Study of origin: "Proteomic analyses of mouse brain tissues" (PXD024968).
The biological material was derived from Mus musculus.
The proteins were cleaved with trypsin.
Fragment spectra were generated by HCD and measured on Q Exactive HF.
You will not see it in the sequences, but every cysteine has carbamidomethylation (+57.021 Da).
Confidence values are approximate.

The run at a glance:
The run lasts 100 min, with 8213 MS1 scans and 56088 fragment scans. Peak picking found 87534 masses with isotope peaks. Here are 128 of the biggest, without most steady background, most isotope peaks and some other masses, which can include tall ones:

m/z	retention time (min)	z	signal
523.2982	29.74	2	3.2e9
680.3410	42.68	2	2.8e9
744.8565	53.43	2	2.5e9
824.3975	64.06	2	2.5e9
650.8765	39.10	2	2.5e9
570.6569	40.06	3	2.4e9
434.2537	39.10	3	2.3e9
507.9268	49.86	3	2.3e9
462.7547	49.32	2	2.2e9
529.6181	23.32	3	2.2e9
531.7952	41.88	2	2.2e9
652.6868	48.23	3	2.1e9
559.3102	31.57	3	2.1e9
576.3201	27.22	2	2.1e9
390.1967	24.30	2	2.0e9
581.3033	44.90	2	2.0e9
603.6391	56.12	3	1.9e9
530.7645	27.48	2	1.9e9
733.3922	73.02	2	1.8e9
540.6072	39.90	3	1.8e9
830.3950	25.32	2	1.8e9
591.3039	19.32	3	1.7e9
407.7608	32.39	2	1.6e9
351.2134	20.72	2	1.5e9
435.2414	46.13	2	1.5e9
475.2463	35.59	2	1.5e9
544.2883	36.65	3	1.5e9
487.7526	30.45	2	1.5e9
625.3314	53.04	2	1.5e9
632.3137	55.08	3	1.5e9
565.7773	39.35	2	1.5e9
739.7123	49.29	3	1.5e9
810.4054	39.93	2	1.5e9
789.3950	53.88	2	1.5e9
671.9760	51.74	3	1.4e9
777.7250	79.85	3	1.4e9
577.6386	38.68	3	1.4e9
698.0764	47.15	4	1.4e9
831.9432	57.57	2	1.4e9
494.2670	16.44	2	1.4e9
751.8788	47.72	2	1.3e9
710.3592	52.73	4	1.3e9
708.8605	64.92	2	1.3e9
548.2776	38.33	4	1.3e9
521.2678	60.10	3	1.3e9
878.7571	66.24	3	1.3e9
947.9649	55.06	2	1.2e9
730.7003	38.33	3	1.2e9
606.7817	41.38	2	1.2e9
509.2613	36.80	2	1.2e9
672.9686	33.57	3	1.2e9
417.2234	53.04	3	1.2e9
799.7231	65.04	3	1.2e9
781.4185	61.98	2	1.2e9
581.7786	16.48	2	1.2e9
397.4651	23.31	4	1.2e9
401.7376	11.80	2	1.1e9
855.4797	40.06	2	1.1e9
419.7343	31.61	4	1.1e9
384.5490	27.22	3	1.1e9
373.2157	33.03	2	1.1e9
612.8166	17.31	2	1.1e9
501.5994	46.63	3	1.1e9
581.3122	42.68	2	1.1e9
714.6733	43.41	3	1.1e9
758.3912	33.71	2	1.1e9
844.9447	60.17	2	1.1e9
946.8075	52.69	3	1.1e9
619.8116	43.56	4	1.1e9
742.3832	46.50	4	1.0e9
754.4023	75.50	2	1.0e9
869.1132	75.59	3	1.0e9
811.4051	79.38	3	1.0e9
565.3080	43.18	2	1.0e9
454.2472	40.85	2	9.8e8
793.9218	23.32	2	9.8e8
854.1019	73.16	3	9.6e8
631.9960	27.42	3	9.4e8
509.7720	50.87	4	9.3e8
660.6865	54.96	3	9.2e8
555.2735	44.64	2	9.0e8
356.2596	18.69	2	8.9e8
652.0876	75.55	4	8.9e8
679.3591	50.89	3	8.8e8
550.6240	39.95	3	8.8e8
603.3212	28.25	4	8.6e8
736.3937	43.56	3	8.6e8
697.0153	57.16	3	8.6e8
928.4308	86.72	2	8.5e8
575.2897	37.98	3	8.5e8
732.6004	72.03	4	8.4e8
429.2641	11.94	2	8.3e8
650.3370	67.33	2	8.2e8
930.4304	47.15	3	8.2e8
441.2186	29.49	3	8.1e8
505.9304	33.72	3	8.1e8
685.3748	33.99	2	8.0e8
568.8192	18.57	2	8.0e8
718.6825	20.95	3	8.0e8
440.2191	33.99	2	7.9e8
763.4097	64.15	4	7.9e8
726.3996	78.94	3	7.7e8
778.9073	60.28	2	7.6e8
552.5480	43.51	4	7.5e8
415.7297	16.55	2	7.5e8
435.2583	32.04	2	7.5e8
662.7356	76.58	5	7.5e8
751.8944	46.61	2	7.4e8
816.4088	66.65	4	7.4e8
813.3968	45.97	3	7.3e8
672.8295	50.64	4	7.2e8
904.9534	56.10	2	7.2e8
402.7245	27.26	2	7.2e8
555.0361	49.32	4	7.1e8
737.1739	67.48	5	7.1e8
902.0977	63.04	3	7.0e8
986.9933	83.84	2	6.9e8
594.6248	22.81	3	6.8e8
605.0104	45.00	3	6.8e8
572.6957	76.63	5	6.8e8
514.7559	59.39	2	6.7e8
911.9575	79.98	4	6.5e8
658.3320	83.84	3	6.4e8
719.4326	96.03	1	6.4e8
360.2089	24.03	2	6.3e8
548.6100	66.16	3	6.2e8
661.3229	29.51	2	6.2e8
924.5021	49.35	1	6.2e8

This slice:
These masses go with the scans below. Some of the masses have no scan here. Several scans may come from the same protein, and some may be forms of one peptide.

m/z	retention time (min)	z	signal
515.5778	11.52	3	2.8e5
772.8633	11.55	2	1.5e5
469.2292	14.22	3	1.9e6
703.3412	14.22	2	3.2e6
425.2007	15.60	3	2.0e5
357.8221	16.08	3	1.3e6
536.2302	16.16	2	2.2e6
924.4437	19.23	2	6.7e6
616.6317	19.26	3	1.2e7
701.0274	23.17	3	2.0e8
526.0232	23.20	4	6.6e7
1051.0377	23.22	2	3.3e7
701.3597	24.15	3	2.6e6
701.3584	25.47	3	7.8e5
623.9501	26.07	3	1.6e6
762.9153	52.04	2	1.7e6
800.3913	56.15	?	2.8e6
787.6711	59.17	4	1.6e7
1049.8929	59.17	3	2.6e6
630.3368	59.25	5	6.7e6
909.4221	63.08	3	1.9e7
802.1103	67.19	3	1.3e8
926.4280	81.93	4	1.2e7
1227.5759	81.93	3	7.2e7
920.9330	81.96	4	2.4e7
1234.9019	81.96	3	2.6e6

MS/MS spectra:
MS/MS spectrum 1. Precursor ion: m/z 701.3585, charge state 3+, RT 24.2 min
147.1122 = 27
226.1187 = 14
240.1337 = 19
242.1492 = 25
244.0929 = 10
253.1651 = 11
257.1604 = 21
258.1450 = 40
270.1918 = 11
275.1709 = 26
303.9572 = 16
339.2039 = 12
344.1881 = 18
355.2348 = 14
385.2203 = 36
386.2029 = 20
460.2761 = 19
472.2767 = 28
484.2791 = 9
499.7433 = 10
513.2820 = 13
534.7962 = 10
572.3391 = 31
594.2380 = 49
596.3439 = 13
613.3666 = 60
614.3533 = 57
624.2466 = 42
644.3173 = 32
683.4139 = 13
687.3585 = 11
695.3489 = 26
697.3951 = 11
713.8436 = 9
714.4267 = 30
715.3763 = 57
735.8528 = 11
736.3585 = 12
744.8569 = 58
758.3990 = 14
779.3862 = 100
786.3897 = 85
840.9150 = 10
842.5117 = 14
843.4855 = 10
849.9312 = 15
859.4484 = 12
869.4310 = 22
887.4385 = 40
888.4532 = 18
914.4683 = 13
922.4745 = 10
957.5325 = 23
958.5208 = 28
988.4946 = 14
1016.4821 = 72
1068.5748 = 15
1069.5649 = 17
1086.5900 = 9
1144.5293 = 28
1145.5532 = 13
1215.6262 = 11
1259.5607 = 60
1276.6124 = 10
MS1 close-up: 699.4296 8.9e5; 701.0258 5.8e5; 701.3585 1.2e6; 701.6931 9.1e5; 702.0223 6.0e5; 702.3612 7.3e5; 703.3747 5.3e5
Match: IRDQMAATEQDKTPLQ(deam)QK [low, 50%]; alternatively IRDQMAATEQDKTPLQQK as its M+1 isotope [low, 45%]
A deamidated peptide is hard to tell from a heavier isotope of the unmodified one.
Protein: Sarcoplasmic/endoplasmic reticulum calcium ATPase 1 (Atp2a1, Q8R429)
Peak assignments, assuming the first: 147.1122 is y1; 244.0929 is internal DQ; 253.1651 is b2-NH3; 257.1604 is y2-H2O; 258.1450 is y2-NH3; 270.1918 is b2; 275.1709 is y2; 385.2203 is b3; 386.2029 is y3-H2O; 499.7433 is b9-H2O²⁺; 513.2820 is b4; 534.7962 is y9-H2O²⁺; 614.3533 is y5; 644.3173 is b5; 695.3489 is precursor-H2O³⁺; 697.3951 is y6-H2O; 735.8528 is b13-H2O²⁺; 736.3585 is b13-NH3²⁺; 744.8569 is b13²⁺; 758.3990 is a7; 786.3897 is b7; 840.9150 is b15-H2O²⁺; 843.4855 is y7; 849.9312 is b15²⁺; 859.4484 is a8; 869.4310 is b8-H2O; 887.4385 is b8; 958.5208 is y8; 1016.4821 is b9; 1068.5748 is y9-H2O; 1069.5649 is y9-NH3; 1086.5900 is y9; 1144.5293 is b10; 1215.6262 is y10; 1259.5607 is b11

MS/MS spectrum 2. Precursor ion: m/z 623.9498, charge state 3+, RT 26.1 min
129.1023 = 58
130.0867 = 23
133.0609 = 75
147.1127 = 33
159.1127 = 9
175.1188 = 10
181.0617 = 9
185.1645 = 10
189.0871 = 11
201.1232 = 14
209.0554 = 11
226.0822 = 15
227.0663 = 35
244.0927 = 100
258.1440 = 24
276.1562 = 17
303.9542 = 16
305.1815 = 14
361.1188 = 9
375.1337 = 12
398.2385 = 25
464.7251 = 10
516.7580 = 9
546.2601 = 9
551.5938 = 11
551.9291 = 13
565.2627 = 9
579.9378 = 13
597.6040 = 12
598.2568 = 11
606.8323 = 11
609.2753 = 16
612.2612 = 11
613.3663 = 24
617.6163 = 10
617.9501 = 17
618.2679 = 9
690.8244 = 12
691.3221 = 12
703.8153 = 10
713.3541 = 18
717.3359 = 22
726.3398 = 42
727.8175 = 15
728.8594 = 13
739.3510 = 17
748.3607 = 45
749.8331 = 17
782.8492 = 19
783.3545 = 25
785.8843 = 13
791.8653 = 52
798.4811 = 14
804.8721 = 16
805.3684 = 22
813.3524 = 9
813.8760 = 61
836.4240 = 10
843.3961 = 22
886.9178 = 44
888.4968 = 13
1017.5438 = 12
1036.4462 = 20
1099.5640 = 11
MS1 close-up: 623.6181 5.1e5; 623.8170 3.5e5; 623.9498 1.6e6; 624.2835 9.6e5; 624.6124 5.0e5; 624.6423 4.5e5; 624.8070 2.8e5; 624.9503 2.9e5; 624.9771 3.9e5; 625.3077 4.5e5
Match: DQMAATEQDKTPLQQK + a calcium ion in place of two protons (+37.947 Da) (site open) [low, 40%]
Protein: Sarcoplasmic/endoplasmic reticulum calcium ATPase 1 (Atp2a1, Q8R429), if the peptide is right
Peak assignments: 129.1023 is y1-H2O; 130.0867 is y1-NH3; 147.1127 is y1; 226.0822 is b2-H2O; 227.0663 is b2-NH3; 244.0927 is b2; 258.1440 is y2-NH3; 375.1337 is b3; 613.3663 is y5; 617.9501 is precursor-H2O³⁺; 618.2679 is precursor-NH3³⁺; 739.3510 is y13-H2O²⁺; 748.3607 is y13²⁺; 804.8721 is y14-H2O²⁺; 805.3684 is y14-NH3²⁺; 813.8760 is y14²⁺

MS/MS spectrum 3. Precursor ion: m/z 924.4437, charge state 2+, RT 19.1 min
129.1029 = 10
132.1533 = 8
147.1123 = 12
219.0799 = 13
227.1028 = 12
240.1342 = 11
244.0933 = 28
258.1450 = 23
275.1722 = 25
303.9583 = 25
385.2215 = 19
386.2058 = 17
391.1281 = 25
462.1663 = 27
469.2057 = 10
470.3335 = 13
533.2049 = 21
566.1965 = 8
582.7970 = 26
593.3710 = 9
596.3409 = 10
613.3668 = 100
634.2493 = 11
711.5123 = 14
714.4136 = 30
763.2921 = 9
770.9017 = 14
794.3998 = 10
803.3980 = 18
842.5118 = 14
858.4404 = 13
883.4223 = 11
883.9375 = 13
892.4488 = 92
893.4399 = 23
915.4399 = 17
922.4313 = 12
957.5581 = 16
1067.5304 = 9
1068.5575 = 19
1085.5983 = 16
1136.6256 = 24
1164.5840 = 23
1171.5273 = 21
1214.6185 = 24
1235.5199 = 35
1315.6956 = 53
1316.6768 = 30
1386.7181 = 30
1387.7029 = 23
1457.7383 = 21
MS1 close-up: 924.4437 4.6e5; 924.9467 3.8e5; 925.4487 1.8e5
Match: DQM(ox)AATEQDKTPLQQK [very high, 99%]
Protein: Sarcoplasmic/endoplasmic reticulum calcium ATPase 1 (Atp2a1, Q8R429)
Peak assignments: 129.1029 is y1-H2O; 147.1123 is y1; 219.0799 is internal M(ox)A; 244.0933 is b2; 258.1450 is y2-NH3; 275.1722 is y2; 385.2215 is y3-H2O; 386.2058 is y3-NH3; 391.1281 is b3; 462.1663 is b4; 469.2057 is b5-CH4SO; 533.2049 is b5; 596.3409 is y5-NH3; 613.3668 is y5; 634.2493 is b6; 714.4136 is y6; 763.2921 is b7; 794.3998 is y14-NH3²⁺; 842.5118 is y7; 892.4488 is precursor-CH4SO²⁺; 915.4399 is precursor-H2O²⁺; 1068.5575 is y9-NH3; 1085.5983 is y9; 1171.5273 is b11-CH4SO; 1214.6185 is y10; 1235.5199 is b11; 1315.6956 is y11; 1386.7181 is y12; 1457.7383 is y13

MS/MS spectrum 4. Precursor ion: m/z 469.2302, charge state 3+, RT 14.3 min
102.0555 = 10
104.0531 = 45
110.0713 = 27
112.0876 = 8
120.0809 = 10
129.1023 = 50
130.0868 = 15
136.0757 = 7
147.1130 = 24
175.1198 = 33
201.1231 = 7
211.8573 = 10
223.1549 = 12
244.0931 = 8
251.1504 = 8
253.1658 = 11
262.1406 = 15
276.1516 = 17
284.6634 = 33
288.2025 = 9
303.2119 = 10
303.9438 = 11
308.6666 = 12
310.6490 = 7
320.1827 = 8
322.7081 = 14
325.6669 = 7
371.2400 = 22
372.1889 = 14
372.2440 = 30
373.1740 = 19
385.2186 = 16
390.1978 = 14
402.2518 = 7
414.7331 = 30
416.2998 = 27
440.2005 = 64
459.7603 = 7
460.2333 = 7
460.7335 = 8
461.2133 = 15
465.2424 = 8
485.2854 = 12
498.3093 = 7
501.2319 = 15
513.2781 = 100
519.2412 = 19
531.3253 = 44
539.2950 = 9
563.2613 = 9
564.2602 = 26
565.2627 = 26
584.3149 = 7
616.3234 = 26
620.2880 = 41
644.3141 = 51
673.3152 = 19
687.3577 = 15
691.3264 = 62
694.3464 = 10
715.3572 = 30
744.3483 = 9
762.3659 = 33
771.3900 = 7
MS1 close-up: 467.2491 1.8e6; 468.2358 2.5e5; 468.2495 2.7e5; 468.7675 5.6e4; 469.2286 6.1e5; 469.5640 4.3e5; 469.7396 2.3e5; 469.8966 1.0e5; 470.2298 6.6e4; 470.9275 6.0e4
Match: IRDQMAATEQDK [very high, 99%]
Protein: Sarcoplasmic/endoplasmic reticulum calcium ATPase 1 (Atp2a1, Q8R429)
Peak assignments: 102.0555 is imm. E; 104.0531 is imm. M; 112.0876 is imm. R-NH3; 129.1023 is y1-H2O; 130.0868 is y1-NH3; 147.1130 is y1; 244.0931 is internal DQ; 253.1658 is b2-NH3; 262.1406 is y2; 310.6490 is y5²⁺; 372.1889 is y3-H2O; 373.1740 is y3-NH3; 385.2186 is b3; 390.1978 is y3; 485.2854 is a4; 501.2319 is y4-H2O; 513.2781 is b4; 519.2412 is y4; 564.2602 is b10-NH3²⁺; 616.3234 is a5; 620.2880 is y5; 644.3141 is b5; 673.3152 is y6-H2O; 687.3577 is a6; 691.3264 is y6; 715.3572 is b6; 744.3483 is y7-H2O; 762.3659 is y7

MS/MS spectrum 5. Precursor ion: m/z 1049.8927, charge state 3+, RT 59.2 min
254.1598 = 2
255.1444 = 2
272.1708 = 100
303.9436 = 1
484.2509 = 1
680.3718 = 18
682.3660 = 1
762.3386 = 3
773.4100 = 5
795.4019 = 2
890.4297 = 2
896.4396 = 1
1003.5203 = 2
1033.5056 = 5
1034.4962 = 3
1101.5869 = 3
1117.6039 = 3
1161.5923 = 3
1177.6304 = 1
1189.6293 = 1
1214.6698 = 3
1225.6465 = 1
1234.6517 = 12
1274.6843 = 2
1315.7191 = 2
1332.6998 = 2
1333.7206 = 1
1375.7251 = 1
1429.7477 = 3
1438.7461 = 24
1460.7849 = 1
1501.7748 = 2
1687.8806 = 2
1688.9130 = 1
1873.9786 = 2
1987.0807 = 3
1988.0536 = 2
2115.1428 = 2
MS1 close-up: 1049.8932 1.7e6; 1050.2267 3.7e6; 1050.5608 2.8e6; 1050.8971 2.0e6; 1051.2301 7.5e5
Match: STTLRVDQSILTGESVSVIKHTDPVPDPR [very high, 99%]
Protein: Sarcoplasmic/endoplasmic reticulum calcium ATPase 1 (Atp2a1, Q8R429) (or a close relative)
Peak assignments: 254.1598 is y2-H2O; 255.1444 is y2-NH3; 272.1708 is y2; 484.2509 is y4; 680.3718 is y6; 773.4100 is b7; 795.4019 is y7; 896.4396 is y8; 1033.5056 is y9; 1101.5869 is b10; 1117.6039 is b21-H2O²⁺; 1161.5923 is y10; 1214.6698 is b11; 1225.6465 is b23-H2O²⁺; 1234.6517 is b23²⁺; 1274.6843 is y11; 1315.7191 is b12; 1332.6998 is b25²⁺; 1429.7477 is y26²⁺; 1438.7461 is b27²⁺; 1460.7849 is y13; 1501.7748 is b14; 1687.8806 is b16; 1873.9786 is b18; 1987.0807 is b19; 2115.1428 is b20

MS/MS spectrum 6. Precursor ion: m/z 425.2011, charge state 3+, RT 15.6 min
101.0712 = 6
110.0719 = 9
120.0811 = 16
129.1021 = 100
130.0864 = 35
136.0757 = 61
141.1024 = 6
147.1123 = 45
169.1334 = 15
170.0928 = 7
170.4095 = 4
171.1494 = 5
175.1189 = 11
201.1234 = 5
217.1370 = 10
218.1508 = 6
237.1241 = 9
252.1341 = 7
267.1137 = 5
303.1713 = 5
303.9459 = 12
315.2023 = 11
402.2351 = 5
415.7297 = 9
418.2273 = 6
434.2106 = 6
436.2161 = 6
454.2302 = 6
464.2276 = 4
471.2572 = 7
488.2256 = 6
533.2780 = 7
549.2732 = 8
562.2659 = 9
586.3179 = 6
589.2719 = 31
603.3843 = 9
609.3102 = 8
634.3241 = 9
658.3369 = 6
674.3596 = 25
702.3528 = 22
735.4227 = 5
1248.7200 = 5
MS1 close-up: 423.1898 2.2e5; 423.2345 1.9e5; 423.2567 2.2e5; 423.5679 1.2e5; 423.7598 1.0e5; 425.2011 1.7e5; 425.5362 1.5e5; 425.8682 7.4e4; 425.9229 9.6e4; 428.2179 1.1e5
Match: KSM(ox)SVYCSPAK [very high, 99%]
Protein: Sarcoplasmic/endoplasmic reticulum calcium ATPase 1 (Atp2a1, Q8R429)
Peak assignments: 129.1021 is y1-H2O; 130.0864 is y1-NH3; 136.0757 is imm. Y; 147.1123 is y1; 201.1234 is y2-NH3; 218.1508 is y2; 315.2023 is y3; 402.2351 is y4; 549.2732 is b5; 562.2659 is y5

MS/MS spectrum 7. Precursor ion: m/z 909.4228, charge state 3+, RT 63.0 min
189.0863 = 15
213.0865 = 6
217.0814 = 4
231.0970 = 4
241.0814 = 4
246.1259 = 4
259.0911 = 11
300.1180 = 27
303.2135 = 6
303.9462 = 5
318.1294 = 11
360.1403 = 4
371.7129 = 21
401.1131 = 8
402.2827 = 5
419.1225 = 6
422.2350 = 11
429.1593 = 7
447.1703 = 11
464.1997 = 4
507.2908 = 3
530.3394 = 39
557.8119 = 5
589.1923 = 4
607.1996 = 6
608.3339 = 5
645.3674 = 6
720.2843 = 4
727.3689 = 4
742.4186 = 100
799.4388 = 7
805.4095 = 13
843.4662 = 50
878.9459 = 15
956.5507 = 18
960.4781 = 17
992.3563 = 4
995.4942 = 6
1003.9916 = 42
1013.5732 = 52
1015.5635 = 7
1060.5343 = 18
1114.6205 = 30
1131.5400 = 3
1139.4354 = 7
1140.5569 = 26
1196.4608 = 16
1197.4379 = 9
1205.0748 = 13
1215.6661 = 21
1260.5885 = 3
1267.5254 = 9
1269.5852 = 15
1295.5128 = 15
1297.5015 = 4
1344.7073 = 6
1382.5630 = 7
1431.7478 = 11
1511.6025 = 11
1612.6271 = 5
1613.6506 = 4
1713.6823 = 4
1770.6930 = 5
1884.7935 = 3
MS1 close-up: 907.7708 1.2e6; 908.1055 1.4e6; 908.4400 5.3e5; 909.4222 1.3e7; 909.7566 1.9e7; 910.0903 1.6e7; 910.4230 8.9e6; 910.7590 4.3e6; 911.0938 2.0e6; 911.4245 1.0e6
Match: no reliable match

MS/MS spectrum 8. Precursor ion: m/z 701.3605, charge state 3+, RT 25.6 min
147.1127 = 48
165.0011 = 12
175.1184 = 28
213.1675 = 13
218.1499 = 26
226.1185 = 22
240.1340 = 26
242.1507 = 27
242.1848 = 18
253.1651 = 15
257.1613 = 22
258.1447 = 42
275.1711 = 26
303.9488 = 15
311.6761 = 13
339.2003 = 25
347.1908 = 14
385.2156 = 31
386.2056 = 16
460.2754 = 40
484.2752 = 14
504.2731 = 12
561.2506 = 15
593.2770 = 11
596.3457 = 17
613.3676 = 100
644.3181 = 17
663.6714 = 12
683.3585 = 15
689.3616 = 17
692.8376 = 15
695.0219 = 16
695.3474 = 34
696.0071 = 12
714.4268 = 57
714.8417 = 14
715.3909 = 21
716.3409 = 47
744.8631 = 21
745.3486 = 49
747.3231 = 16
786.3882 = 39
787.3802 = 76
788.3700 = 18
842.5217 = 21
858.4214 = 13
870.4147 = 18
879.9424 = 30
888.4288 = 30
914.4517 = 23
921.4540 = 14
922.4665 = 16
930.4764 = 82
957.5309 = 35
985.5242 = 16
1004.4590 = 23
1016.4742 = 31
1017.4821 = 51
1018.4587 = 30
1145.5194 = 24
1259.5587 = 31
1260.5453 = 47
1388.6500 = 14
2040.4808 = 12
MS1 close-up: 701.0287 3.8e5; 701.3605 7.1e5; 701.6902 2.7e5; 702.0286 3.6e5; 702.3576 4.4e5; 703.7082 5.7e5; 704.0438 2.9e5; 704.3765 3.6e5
Compared with scan 3, the neutral mass is about 254.19 Da heavier. The peaks in common include that scan's y1, y2, y5, y6 and y7. Moved by the same mass: that scan's b4 to 716.3409 (b6 here), b5 to 787.3802 (b7 here), b6 to 888.4288 (b8 here), b7 to 1017.4821 (b9 here).
Match: IRDQ(deam)MAATEQDKTPLQQK [low, 55%]
Protein: Sarcoplasmic/endoplasmic reticulum calcium ATPase 1 (Atp2a1, Q8R429), if the peptide is right
Peak assignments: 147.1127 is y1; 242.1507 is internal LQ; 253.1651 is b2-NH3; 257.1613 is y2-H2O; 258.1447 is y2-NH3; 275.1711 is y2; 339.2003 is internal PLQ; 385.2156 is b3; 386.2056 is y3-NH3; 596.3457 is y5-NH3; 613.3676 is y5; 695.3474 is precursor-H2O³⁺; 714.4268 is y6; 716.3409 is b6; 745.3486 is b13²⁺; 786.3882 is y14-NH3²⁺; 787.3802 is b7; 842.5217 is y7; 870.4147 is b8-H2O; 888.4288 is b8; 914.4517 is b16²⁺; 957.5309 is y8; 1017.4821 is b9; 1145.5194 is b10; 1260.5453 is b11; 1388.6500 is b12

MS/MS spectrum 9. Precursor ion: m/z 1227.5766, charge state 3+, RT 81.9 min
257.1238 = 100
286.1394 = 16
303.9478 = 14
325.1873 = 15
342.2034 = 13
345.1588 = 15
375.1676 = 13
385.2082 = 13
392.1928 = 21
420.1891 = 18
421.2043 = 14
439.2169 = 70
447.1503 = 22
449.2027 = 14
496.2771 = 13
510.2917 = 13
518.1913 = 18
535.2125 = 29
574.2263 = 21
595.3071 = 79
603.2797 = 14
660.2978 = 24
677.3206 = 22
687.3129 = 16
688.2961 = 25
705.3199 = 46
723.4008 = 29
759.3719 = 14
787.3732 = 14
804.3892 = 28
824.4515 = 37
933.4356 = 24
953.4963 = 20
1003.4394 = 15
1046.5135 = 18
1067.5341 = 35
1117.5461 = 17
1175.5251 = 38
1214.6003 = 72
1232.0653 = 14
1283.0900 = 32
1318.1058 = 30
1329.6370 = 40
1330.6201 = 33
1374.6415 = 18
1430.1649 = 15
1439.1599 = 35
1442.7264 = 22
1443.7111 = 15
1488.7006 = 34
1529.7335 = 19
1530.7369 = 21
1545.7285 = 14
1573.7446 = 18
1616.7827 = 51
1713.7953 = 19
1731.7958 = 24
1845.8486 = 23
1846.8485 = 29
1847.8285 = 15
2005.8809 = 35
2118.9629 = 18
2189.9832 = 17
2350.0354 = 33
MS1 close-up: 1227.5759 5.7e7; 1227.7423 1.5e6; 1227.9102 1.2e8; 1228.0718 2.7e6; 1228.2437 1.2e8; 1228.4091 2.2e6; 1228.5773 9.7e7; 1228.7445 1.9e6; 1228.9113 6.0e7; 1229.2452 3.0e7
Match: AGQYDGLVELATICALCNDSSLDFNETKGVYEK [very high, 99%]
Protein: Sarcoplasmic/endoplasmic reticulum calcium ATPase 1 (Atp2a1, Q8R429)
Peak assignments: 257.1238 is b3; 286.1394 is internal DGL; 342.2034 is internal LVE; 345.1588 is internal ICA; 375.1676 is internal TIC; 385.2082 is internal DGLV; 392.1928 is a4; 420.1891 is b4; 421.2043 is y3-H2O; 439.2169 is y3; 449.2027 is internal YDGL; 518.1913 is b5-NH3; 535.2125 is b5; 574.2263 is b6-H2O; 595.3071 is y5; 677.3206 is a7; 687.3129 is b7-H2O; 688.2961 is b7-NH3; 705.3199 is b7; 723.4008 is y6; 787.3732 is b8-NH3; 804.3892 is b8; 824.4515 is y7; 933.4356 is b9; 953.4963 is y8; 1003.4394 is y17²⁺; 1046.5135 is b10; 1067.5341 is y9; 1117.5461 is b11; 1175.5251 is y20²⁺; 1214.6003 is y10; 1232.0653 is y21²⁺; 1318.1058 is y23²⁺; 1329.6370 is y11; 1374.6415 is y24²⁺; 1430.1649 is y25-H2O²⁺; 1439.1599 is y25²⁺; 1442.7264 is y12; 1488.7006 is y26²⁺; 1529.7335 is y13; 1530.7369 is y13 13C; 1545.7285 is b15-NH3; 1573.7446 is y28²⁺; 1616.7827 is y14; 1713.7953 is y15-H2O; 1731.7958 is y15; 1845.8486 is y16; 1846.8485 is y16 13C; 2005.8809 is y17; 2118.9629 is y18; 2189.9832 is y19; 2350.0354 is y20

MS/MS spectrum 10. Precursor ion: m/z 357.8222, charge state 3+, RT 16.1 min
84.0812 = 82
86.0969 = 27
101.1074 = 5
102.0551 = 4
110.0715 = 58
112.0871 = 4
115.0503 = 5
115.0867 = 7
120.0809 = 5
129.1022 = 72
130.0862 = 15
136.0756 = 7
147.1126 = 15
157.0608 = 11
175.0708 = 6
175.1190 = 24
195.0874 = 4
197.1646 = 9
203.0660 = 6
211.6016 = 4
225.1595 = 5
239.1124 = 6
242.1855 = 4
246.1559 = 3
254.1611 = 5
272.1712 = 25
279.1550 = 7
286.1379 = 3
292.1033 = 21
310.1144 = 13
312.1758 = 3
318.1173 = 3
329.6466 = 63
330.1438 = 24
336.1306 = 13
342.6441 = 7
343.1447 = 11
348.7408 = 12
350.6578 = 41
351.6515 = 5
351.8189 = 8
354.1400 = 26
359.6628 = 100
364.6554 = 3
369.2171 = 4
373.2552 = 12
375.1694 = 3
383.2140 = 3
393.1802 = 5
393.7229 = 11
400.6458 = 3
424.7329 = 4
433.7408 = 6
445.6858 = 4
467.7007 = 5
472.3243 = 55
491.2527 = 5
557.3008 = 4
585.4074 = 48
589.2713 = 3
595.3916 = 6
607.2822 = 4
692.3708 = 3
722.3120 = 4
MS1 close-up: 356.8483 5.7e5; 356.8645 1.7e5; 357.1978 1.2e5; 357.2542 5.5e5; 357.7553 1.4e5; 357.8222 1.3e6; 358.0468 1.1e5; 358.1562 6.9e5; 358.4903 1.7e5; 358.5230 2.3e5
Match: HTDPVPDPR plus a calcium ion in place of two protons (+37.947 Da), site not determined [high, 90%]
Protein: Sarcoplasmic/endoplasmic reticulum calcium ATPase 1 (Atp2a1, Q8R429) (or a close relative)
Peak assignments: 110.0715 is imm. H; 112.0871 is imm. R-NH3; 175.1190 is y1; 239.1124 is b2; 254.1611 is y2-H2O; 272.1712 is y2; 336.1306 is b3-H2O; 350.6578 is y6-H2O²⁺; 351.8189 is precursor-H2O³⁺; 354.1400 is b3; 359.6628 is y6²⁺; 400.6458 is b7²⁺; 467.7007 is y8²⁺

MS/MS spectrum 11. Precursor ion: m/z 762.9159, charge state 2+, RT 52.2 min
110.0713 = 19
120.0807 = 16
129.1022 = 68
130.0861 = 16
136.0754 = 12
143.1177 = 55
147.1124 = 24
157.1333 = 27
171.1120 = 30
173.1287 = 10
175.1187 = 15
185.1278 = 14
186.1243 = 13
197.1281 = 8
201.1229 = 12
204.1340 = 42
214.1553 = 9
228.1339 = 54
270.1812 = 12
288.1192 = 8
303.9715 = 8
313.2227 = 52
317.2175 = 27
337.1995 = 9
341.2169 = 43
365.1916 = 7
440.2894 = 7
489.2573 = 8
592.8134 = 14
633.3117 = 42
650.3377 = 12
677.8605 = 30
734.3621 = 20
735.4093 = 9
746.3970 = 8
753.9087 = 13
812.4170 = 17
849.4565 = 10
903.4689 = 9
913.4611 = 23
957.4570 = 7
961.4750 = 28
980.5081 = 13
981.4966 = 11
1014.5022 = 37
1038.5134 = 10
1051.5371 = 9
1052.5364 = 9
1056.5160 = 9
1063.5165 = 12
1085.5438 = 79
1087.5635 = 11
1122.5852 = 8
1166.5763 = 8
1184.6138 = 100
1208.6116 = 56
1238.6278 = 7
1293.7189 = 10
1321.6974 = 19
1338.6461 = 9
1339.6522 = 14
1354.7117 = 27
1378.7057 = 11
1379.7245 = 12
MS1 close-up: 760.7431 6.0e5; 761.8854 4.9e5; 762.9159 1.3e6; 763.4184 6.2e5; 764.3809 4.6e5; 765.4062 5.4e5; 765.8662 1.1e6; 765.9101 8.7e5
Match: AVGIVATTGVSTEIGK + a sodium ion in place of a proton (+21.982 Da) (site open) [high, 90%]
Protein: Sarcoplasmic/endoplasmic reticulum calcium ATPase 1 (Atp2a1, Q8R429)
Peak assignments: 129.1022 is y1-H2O; 130.0861 is y1-NH3; 143.1177 is a2; 147.1124 is y1; 171.1120 is b2; 186.1243 is y2-H2O; 204.1340 is y2; 228.1339 is b3; 270.1812 is internal VGI; 313.2227 is a4; 317.2175 is y3; 341.2169 is b4; 440.2894 is b5; 592.8134 is y12²⁺; 677.8605 is y14²⁺; 753.9087 is precursor-H2O²⁺; 812.4170 is y8; 913.4611 is y9; 1014.5022 is y10; 1085.5438 is y11; 1184.6138 is y12; 1208.6116 is b13; 1321.6974 is b14; 1354.7117 is y14; 1378.7057 is b15

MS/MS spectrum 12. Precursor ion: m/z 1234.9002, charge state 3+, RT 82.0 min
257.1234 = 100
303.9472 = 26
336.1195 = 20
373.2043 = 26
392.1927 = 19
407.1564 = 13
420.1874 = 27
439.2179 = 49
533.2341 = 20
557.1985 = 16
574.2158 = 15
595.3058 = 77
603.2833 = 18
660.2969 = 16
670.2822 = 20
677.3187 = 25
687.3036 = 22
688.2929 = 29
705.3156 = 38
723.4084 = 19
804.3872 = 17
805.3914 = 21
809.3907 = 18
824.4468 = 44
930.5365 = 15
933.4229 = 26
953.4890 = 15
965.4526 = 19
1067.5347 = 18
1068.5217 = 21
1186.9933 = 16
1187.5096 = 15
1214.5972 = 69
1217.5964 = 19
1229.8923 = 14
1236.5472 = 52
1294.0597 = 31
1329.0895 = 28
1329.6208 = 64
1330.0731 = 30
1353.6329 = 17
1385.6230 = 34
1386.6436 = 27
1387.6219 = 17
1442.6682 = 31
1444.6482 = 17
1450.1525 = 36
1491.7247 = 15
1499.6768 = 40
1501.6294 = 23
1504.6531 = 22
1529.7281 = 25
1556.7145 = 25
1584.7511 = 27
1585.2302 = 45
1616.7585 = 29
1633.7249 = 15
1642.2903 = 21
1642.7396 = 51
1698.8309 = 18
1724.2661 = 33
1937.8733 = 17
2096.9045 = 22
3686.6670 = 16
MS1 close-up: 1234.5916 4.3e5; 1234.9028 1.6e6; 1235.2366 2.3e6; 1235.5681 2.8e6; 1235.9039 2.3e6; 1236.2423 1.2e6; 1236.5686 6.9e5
Against scan 9, the neutral mass is about 21.97 Da heavier. The peaks in common include that scan's y6, y7, y8, y9, y10, y11, y13 and y14. Shifted by that mass, divided by the ion's charge: scan 9's y23²⁺ to 1329.0895, y24²⁺ to 1385.6230, y25²⁺ to 1450.1525, y26²⁺ to 1499.6768, y28²⁺ to 1584.7511.
Match: AGQYDGLVELATICALCNDSSLDFNETKGVYEK + a sodium ion in place of a proton (+21.982 Da) (site open) [high, 90%]
Protein: Sarcoplasmic/endoplasmic reticulum calcium ATPase 1 (Atp2a1, Q8R429)
Peak assignments: 257.1234 is b3; 336.1195 is internal YDG; 392.1927 is a4; 407.1564 is internal QYD; 420.1874 is b4; 439.2179 is y3; 574.2158 is b6-H2O; 595.3058 is y5; 677.3187 is a7; 687.3036 is b7-H2O; 688.2929 is b7-NH3; 705.3156 is b7; 723.4084 is y6; 804.3872 is b8; 824.4468 is y7; 933.4229 is b9; 953.4890 is y8; 1067.5347 is y9; 1214.5972 is y10; 1329.0895 is y23²⁺; 1329.6208 is y11; 1385.6230 is y24²⁺; 1450.1525 is y25²⁺; 1491.7247 is b14; 1499.6768 is y26²⁺; 1529.7281 is y13; 1584.7511 is y28²⁺; 1616.7585 is y14; 1633.7249 is y29-NH3²⁺

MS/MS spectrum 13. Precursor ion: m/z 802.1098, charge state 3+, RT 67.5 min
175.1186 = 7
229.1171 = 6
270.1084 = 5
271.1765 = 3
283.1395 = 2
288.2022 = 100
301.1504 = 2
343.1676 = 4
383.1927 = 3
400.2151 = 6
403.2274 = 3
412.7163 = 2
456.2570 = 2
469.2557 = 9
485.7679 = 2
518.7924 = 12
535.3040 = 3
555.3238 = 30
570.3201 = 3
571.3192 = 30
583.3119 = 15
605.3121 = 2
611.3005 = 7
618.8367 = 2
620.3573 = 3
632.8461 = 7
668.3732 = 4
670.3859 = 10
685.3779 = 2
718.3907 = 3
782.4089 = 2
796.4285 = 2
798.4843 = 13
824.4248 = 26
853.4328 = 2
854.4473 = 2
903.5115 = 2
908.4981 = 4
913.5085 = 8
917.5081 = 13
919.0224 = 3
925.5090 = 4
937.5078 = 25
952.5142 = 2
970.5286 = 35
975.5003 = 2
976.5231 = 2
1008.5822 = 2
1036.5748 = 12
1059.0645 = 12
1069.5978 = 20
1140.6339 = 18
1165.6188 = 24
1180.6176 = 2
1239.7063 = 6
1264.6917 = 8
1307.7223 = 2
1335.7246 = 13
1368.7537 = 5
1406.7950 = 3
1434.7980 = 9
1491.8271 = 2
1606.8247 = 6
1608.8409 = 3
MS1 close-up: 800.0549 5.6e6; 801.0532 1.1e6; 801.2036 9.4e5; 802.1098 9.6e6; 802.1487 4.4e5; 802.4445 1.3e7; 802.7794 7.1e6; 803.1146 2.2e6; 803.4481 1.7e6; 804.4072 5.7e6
Match: ARDIVPGDIVEVAVGDKVPADIR [low, 50%]; alternatively ARDIVPGDIVEVAVGDKVPADLR [low, 50%]
The sequence fits with Ile and with Leu.
Protein: Sarcoplasmic/endoplasmic reticulum calcium ATPase 1 (Atp2a1, Q8R429) (or a close relative)
Peak assignments, assuming the first: 175.1186 is y1; 229.1171 is internal DI; 270.1084 is internal PGD; 271.1765 is y2-NH3; 288.2022 is y2; 301.1504 is internal GDK; 343.1676 is b3; 383.1927 is internal PGDI; 400.2151 is internal VGDK; 403.2274 is y3; 412.7163 is b8²⁺; 456.2570 is b4; 469.2557 is b9²⁺; 485.7679 is y9²⁺; 518.7924 is b10²⁺; 535.3040 is y10²⁺; 555.3238 is b5; 571.3192 is y5; 583.3119 is b11²⁺; 611.3005 is internal PGDIVE; 620.3573 is y12²⁺; 632.8461 is b12²⁺; 668.3732 is b13²⁺; 670.3859 is y6; 796.4285 is precursor-NH3³⁺; 798.4843 is y7; 824.4248 is b8; 908.4981 is b18-H2O²⁺; 913.5085 is y8; 917.5081 is b18²⁺; 925.5090 is y18²⁺; 937.5078 is b9; 952.5142 is y9-H2O; 970.5286 is y9; 1008.5822 is a10; 1036.5748 is b10; 1059.0645 is b21²⁺; 1069.5978 is y10; 1140.6339 is y11; 1165.6188 is b11; 1239.7063 is y12; 1264.6917 is b12; 1307.7223 is a13; 1335.7246 is b13; 1368.7537 is y13; 1406.7950 is a14; 1434.7980 is b14; 1491.8271 is b15; 1606.8247 is b16

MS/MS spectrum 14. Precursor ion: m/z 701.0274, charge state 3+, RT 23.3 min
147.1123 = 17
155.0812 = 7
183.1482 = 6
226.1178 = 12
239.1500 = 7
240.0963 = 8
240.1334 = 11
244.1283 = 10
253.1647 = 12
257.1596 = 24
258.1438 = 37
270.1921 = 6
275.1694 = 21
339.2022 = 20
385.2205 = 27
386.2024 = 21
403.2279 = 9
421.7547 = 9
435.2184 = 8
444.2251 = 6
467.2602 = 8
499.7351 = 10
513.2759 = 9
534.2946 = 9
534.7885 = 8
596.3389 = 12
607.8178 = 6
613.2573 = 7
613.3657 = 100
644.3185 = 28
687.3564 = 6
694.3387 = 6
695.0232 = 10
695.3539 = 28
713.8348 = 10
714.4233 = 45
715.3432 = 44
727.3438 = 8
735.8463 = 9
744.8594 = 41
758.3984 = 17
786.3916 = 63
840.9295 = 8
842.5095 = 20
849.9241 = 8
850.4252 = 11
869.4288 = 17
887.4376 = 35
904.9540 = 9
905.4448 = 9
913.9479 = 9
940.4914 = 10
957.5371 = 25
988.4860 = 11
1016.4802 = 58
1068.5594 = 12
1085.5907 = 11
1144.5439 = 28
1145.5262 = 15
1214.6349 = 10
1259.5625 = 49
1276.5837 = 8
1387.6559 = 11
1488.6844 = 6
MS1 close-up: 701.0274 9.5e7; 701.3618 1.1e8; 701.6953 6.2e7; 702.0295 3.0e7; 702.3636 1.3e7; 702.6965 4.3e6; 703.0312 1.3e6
Relative to scan 4, this peptide measures about 695.39 Da heavier. Shared peaks include scan 4's b3, b4, b5, b6 and y1. Moved by the same mass: scan 4's y2 to 957.5371 (y8 here), y3 to 1085.5907 (y9 here), y4 to 1214.6349 (y10 here).
Match: IRDQMAATEQDKTPLQQK [very high, 99%]
Protein: Sarcoplasmic/endoplasmic reticulum calcium ATPase 1 (Atp2a1, Q8R429)
Peak assignments: 147.1123 is y1; 244.1283 is internal DK; 253.1647 is b2-NH3; 257.1596 is y2-H2O; 258.1438 is y2-NH3; 270.1921 is b2; 275.1694 is y2; 339.2022 is internal PLQ; 385.2205 is b3; 386.2024 is y3-NH3; 403.2279 is y3; 421.7547 is y7²⁺; 435.2184 is b8-H2O²⁺; 444.2251 is b8²⁺; 467.2602 is internal PLQQ; 499.7351 is b9-H2O²⁺; 513.2759 is b4; 534.2946 is y9-H2O²⁺; 534.7885 is y9-NH3²⁺; 596.3389 is y5-NH3; 607.8178 is y10²⁺; 613.3657 is y5; 644.3185 is b5; 687.3564 is a6; 694.3387 is b12²⁺; 695.0232 is precursor-H2O³⁺; 695.3539 is precursor-NH3³⁺; 714.4233 is y6; 715.3432 is b6; 735.8463 is b13-H2O²⁺; 744.8594 is b13²⁺; 758.3984 is a7; 786.3916 is b7; 840.9295 is b15-H2O²⁺; 842.5095 is y7; 849.9241 is b15²⁺; 850.4252 is y15-NH3²⁺; 869.4288 is b8-H2O; 887.4376 is b8; 904.9540 is b16-H2O²⁺; 905.4448 is b16-NH3²⁺; 913.9479 is b16²⁺; 940.4914 is y8-NH3; 957.5371 is y8; 988.4860 is a9; 1016.4802 is b9; 1068.5594 is y9-NH3; 1085.5907 is y9; 1144.5439 is b10; 1214.6349 is y10; 1259.5625 is b11; 1387.6559 is b12; 1488.6844 is b13

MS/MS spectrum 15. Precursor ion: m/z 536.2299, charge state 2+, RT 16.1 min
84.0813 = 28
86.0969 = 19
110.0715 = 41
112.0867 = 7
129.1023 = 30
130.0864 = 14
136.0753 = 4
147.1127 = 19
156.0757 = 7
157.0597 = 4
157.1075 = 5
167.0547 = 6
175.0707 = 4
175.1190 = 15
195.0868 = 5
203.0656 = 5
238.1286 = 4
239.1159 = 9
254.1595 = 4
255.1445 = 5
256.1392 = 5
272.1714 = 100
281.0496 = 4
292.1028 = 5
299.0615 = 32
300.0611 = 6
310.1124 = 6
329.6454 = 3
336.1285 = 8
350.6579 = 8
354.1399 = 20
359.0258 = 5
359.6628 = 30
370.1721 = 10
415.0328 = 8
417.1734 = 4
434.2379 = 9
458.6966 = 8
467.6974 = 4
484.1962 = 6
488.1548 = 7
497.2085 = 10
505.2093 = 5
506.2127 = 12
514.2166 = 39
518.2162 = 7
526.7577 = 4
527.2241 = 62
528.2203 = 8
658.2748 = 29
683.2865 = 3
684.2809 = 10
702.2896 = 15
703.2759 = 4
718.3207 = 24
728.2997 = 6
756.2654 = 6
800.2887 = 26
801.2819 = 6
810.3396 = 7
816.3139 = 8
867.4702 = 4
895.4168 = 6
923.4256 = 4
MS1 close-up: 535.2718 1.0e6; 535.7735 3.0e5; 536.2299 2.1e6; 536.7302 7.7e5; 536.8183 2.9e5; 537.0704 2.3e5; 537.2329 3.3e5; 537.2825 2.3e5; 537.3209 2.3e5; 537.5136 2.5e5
Same neutral mass as scan 10, at another charge and at about the same time. Recurring here: scan 10's b2, b3, y1, y2, y6²⁺ and y8²⁺.
Match: HTDPVPDPR, carrying a calcium ion in place of two protons (+37.947 Da) at an undetermined site [high, 90%]
Protein: Sarcoplasmic/endoplasmic reticulum calcium ATPase 1 (Atp2a1, Q8R429) (or a close relative)
Peak assignments: 110.0715 is imm. H; 112.0867 is imm. R-NH3; 157.1075 is y1-H2O; 175.1190 is y1; 239.1159 is b2; 254.1595 is y2-H2O; 255.1445 is y2-NH3; 272.1714 is y2; 336.1285 is b3-H2O; 350.6579 is y6-H2O²⁺; 354.1399 is b3; 359.6628 is y6²⁺; 417.1734 is y7²⁺; 458.6966 is y8-H2O²⁺; 467.6974 is y8²⁺; 527.2241 is precursor-H2O²⁺; 718.3207 is y6; 800.2887 is b7; 816.3139 is y7-NH3

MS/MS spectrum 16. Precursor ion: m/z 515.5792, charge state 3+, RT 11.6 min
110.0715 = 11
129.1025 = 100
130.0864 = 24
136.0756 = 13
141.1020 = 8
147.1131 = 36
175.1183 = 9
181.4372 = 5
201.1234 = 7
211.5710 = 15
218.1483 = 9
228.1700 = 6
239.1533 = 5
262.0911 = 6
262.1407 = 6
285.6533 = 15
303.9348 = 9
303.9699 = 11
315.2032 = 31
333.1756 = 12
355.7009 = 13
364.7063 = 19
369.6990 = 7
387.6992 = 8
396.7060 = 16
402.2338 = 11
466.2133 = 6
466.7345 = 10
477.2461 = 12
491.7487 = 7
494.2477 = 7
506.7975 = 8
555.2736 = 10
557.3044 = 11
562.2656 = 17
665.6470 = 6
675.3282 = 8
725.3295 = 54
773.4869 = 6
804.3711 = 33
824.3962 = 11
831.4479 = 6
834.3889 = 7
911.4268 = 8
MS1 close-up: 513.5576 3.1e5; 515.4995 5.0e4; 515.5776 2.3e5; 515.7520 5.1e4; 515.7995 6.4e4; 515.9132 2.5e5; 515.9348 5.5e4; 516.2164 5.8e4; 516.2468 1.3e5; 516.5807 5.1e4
Relative to scan 6, the neutral mass is about 271.13 Da heavier. Recurring here: scan 6's y1, y2, y3, y4 and y5.
Match: DRKSM(ox)SVYCSPAK [very high, 99%]
Protein: Sarcoplasmic/endoplasmic reticulum calcium ATPase 1 (Atp2a1, Q8R429)
Peak assignments: 129.1025 is y1-H2O; 130.0864 is y1-NH3; 136.0756 is imm. Y; 147.1131 is y1; 201.1234 is y2-NH3; 218.1483 is y2; 315.2032 is y3; 402.2338 is y4; 494.2477 is precursor-CH4SO³⁺; 562.2656 is y5; 725.3295 is y6; 824.3962 is y7; 911.4268 is y8

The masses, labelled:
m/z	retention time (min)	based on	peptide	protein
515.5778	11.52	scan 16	DRKSM(ox)SVYCSPAK	Atp2a1
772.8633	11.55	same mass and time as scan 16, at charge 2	DRKSM(ox)SVYCSPAK	Atp2a1
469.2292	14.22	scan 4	IRDQMAATEQDK	Atp2a1
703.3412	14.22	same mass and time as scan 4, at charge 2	IRDQMAATEQDK	Atp2a1
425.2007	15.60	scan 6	KSM(ox)SVYCSPAK	Atp2a1
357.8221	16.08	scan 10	HTDPVPDPR with a calcium ion in place of two protons (+37.947 Da); the site is not settled	Atp2a1 (or a close relative)
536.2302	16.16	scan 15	HTDPVPDPR with a calcium ion in place of two protons (+37.947 Da); the site is not settled	Atp2a1 (or a close relative)
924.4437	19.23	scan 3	DQM(ox)AATEQDKTPLQQK	Atp2a1
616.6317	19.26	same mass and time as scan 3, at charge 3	DQM(ox)AATEQDKTPLQQK	Atp2a1
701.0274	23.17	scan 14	IRDQMAATEQDKTPLQQK	Atp2a1
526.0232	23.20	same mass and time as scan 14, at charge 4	IRDQMAATEQDKTPLQQK	Atp2a1
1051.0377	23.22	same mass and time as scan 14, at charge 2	IRDQMAATEQDKTPLQQK	Atp2a1
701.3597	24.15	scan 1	IRDQMAATEQDKTPLQ(deam)QK (uncertain)	Atp2a1
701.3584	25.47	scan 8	IRDQ(deam)MAATEQDKTPLQQK (uncertain)	Atp2a1, if the peptide is right
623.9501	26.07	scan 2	DQMAATEQDKTPLQQK with a calcium ion in place of two protons (+37.947 Da) (unlocalised) (only a guess)	Atp2a1, if the peptide is right
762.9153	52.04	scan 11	AVGIVATTGVSTEIGK and a sodium ion in place of a proton (+21.982 Da), position not fixed by the fragments	Atp2a1
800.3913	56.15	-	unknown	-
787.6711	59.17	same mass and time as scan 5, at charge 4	STTLRVDQSILTGESVSVIKHTDPVPDPR	Atp2a1 (or a close relative)
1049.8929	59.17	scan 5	STTLRVDQSILTGESVSVIKHTDPVPDPR	Atp2a1 (or a close relative)
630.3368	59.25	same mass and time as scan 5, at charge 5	STTLRVDQSILTGESVSVIKHTDPVPDPR	Atp2a1 (or a close relative)
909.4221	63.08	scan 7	unknown	-
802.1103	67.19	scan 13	ARDIVPGDIVEVAVGDKVPADIR (I or L uncertain)	Atp2a1 (or a close relative)
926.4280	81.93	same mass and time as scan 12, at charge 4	AGQYDGLVELATICALCNDSSLDFNETKGVYEK with a sodium ion in place of a proton (+21.982 Da) (unlocalised)	Atp2a1
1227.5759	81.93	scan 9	AGQYDGLVELATICALCNDSSLDFNETKGVYEK	Atp2a1
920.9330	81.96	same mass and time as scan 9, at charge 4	AGQYDGLVELATICALCNDSSLDFNETKGVYEK	Atp2a1
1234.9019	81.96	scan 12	AGQYDGLVELATICALCNDSSLDFNETKGVYEK and a sodium ion in place of a proton (+21.982 Da), position not fixed by the fragments	Atp2a1

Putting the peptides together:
- Scans 1, 3, 4, 5, 6, 9, 10, 11, 12, 13, 14, 15 and 16: 10 peptides of Sarcoplasmic/endoplasmic reticulum calcium ATPase 1 (Atp2a1, Q8R429). These scans cover residues 142-164, 170-198, 219-252, 404-436 and 490-502 of its 994 residues. 3 of the peptides could also come from a close relative. Scans 2 and 8 may belong here too.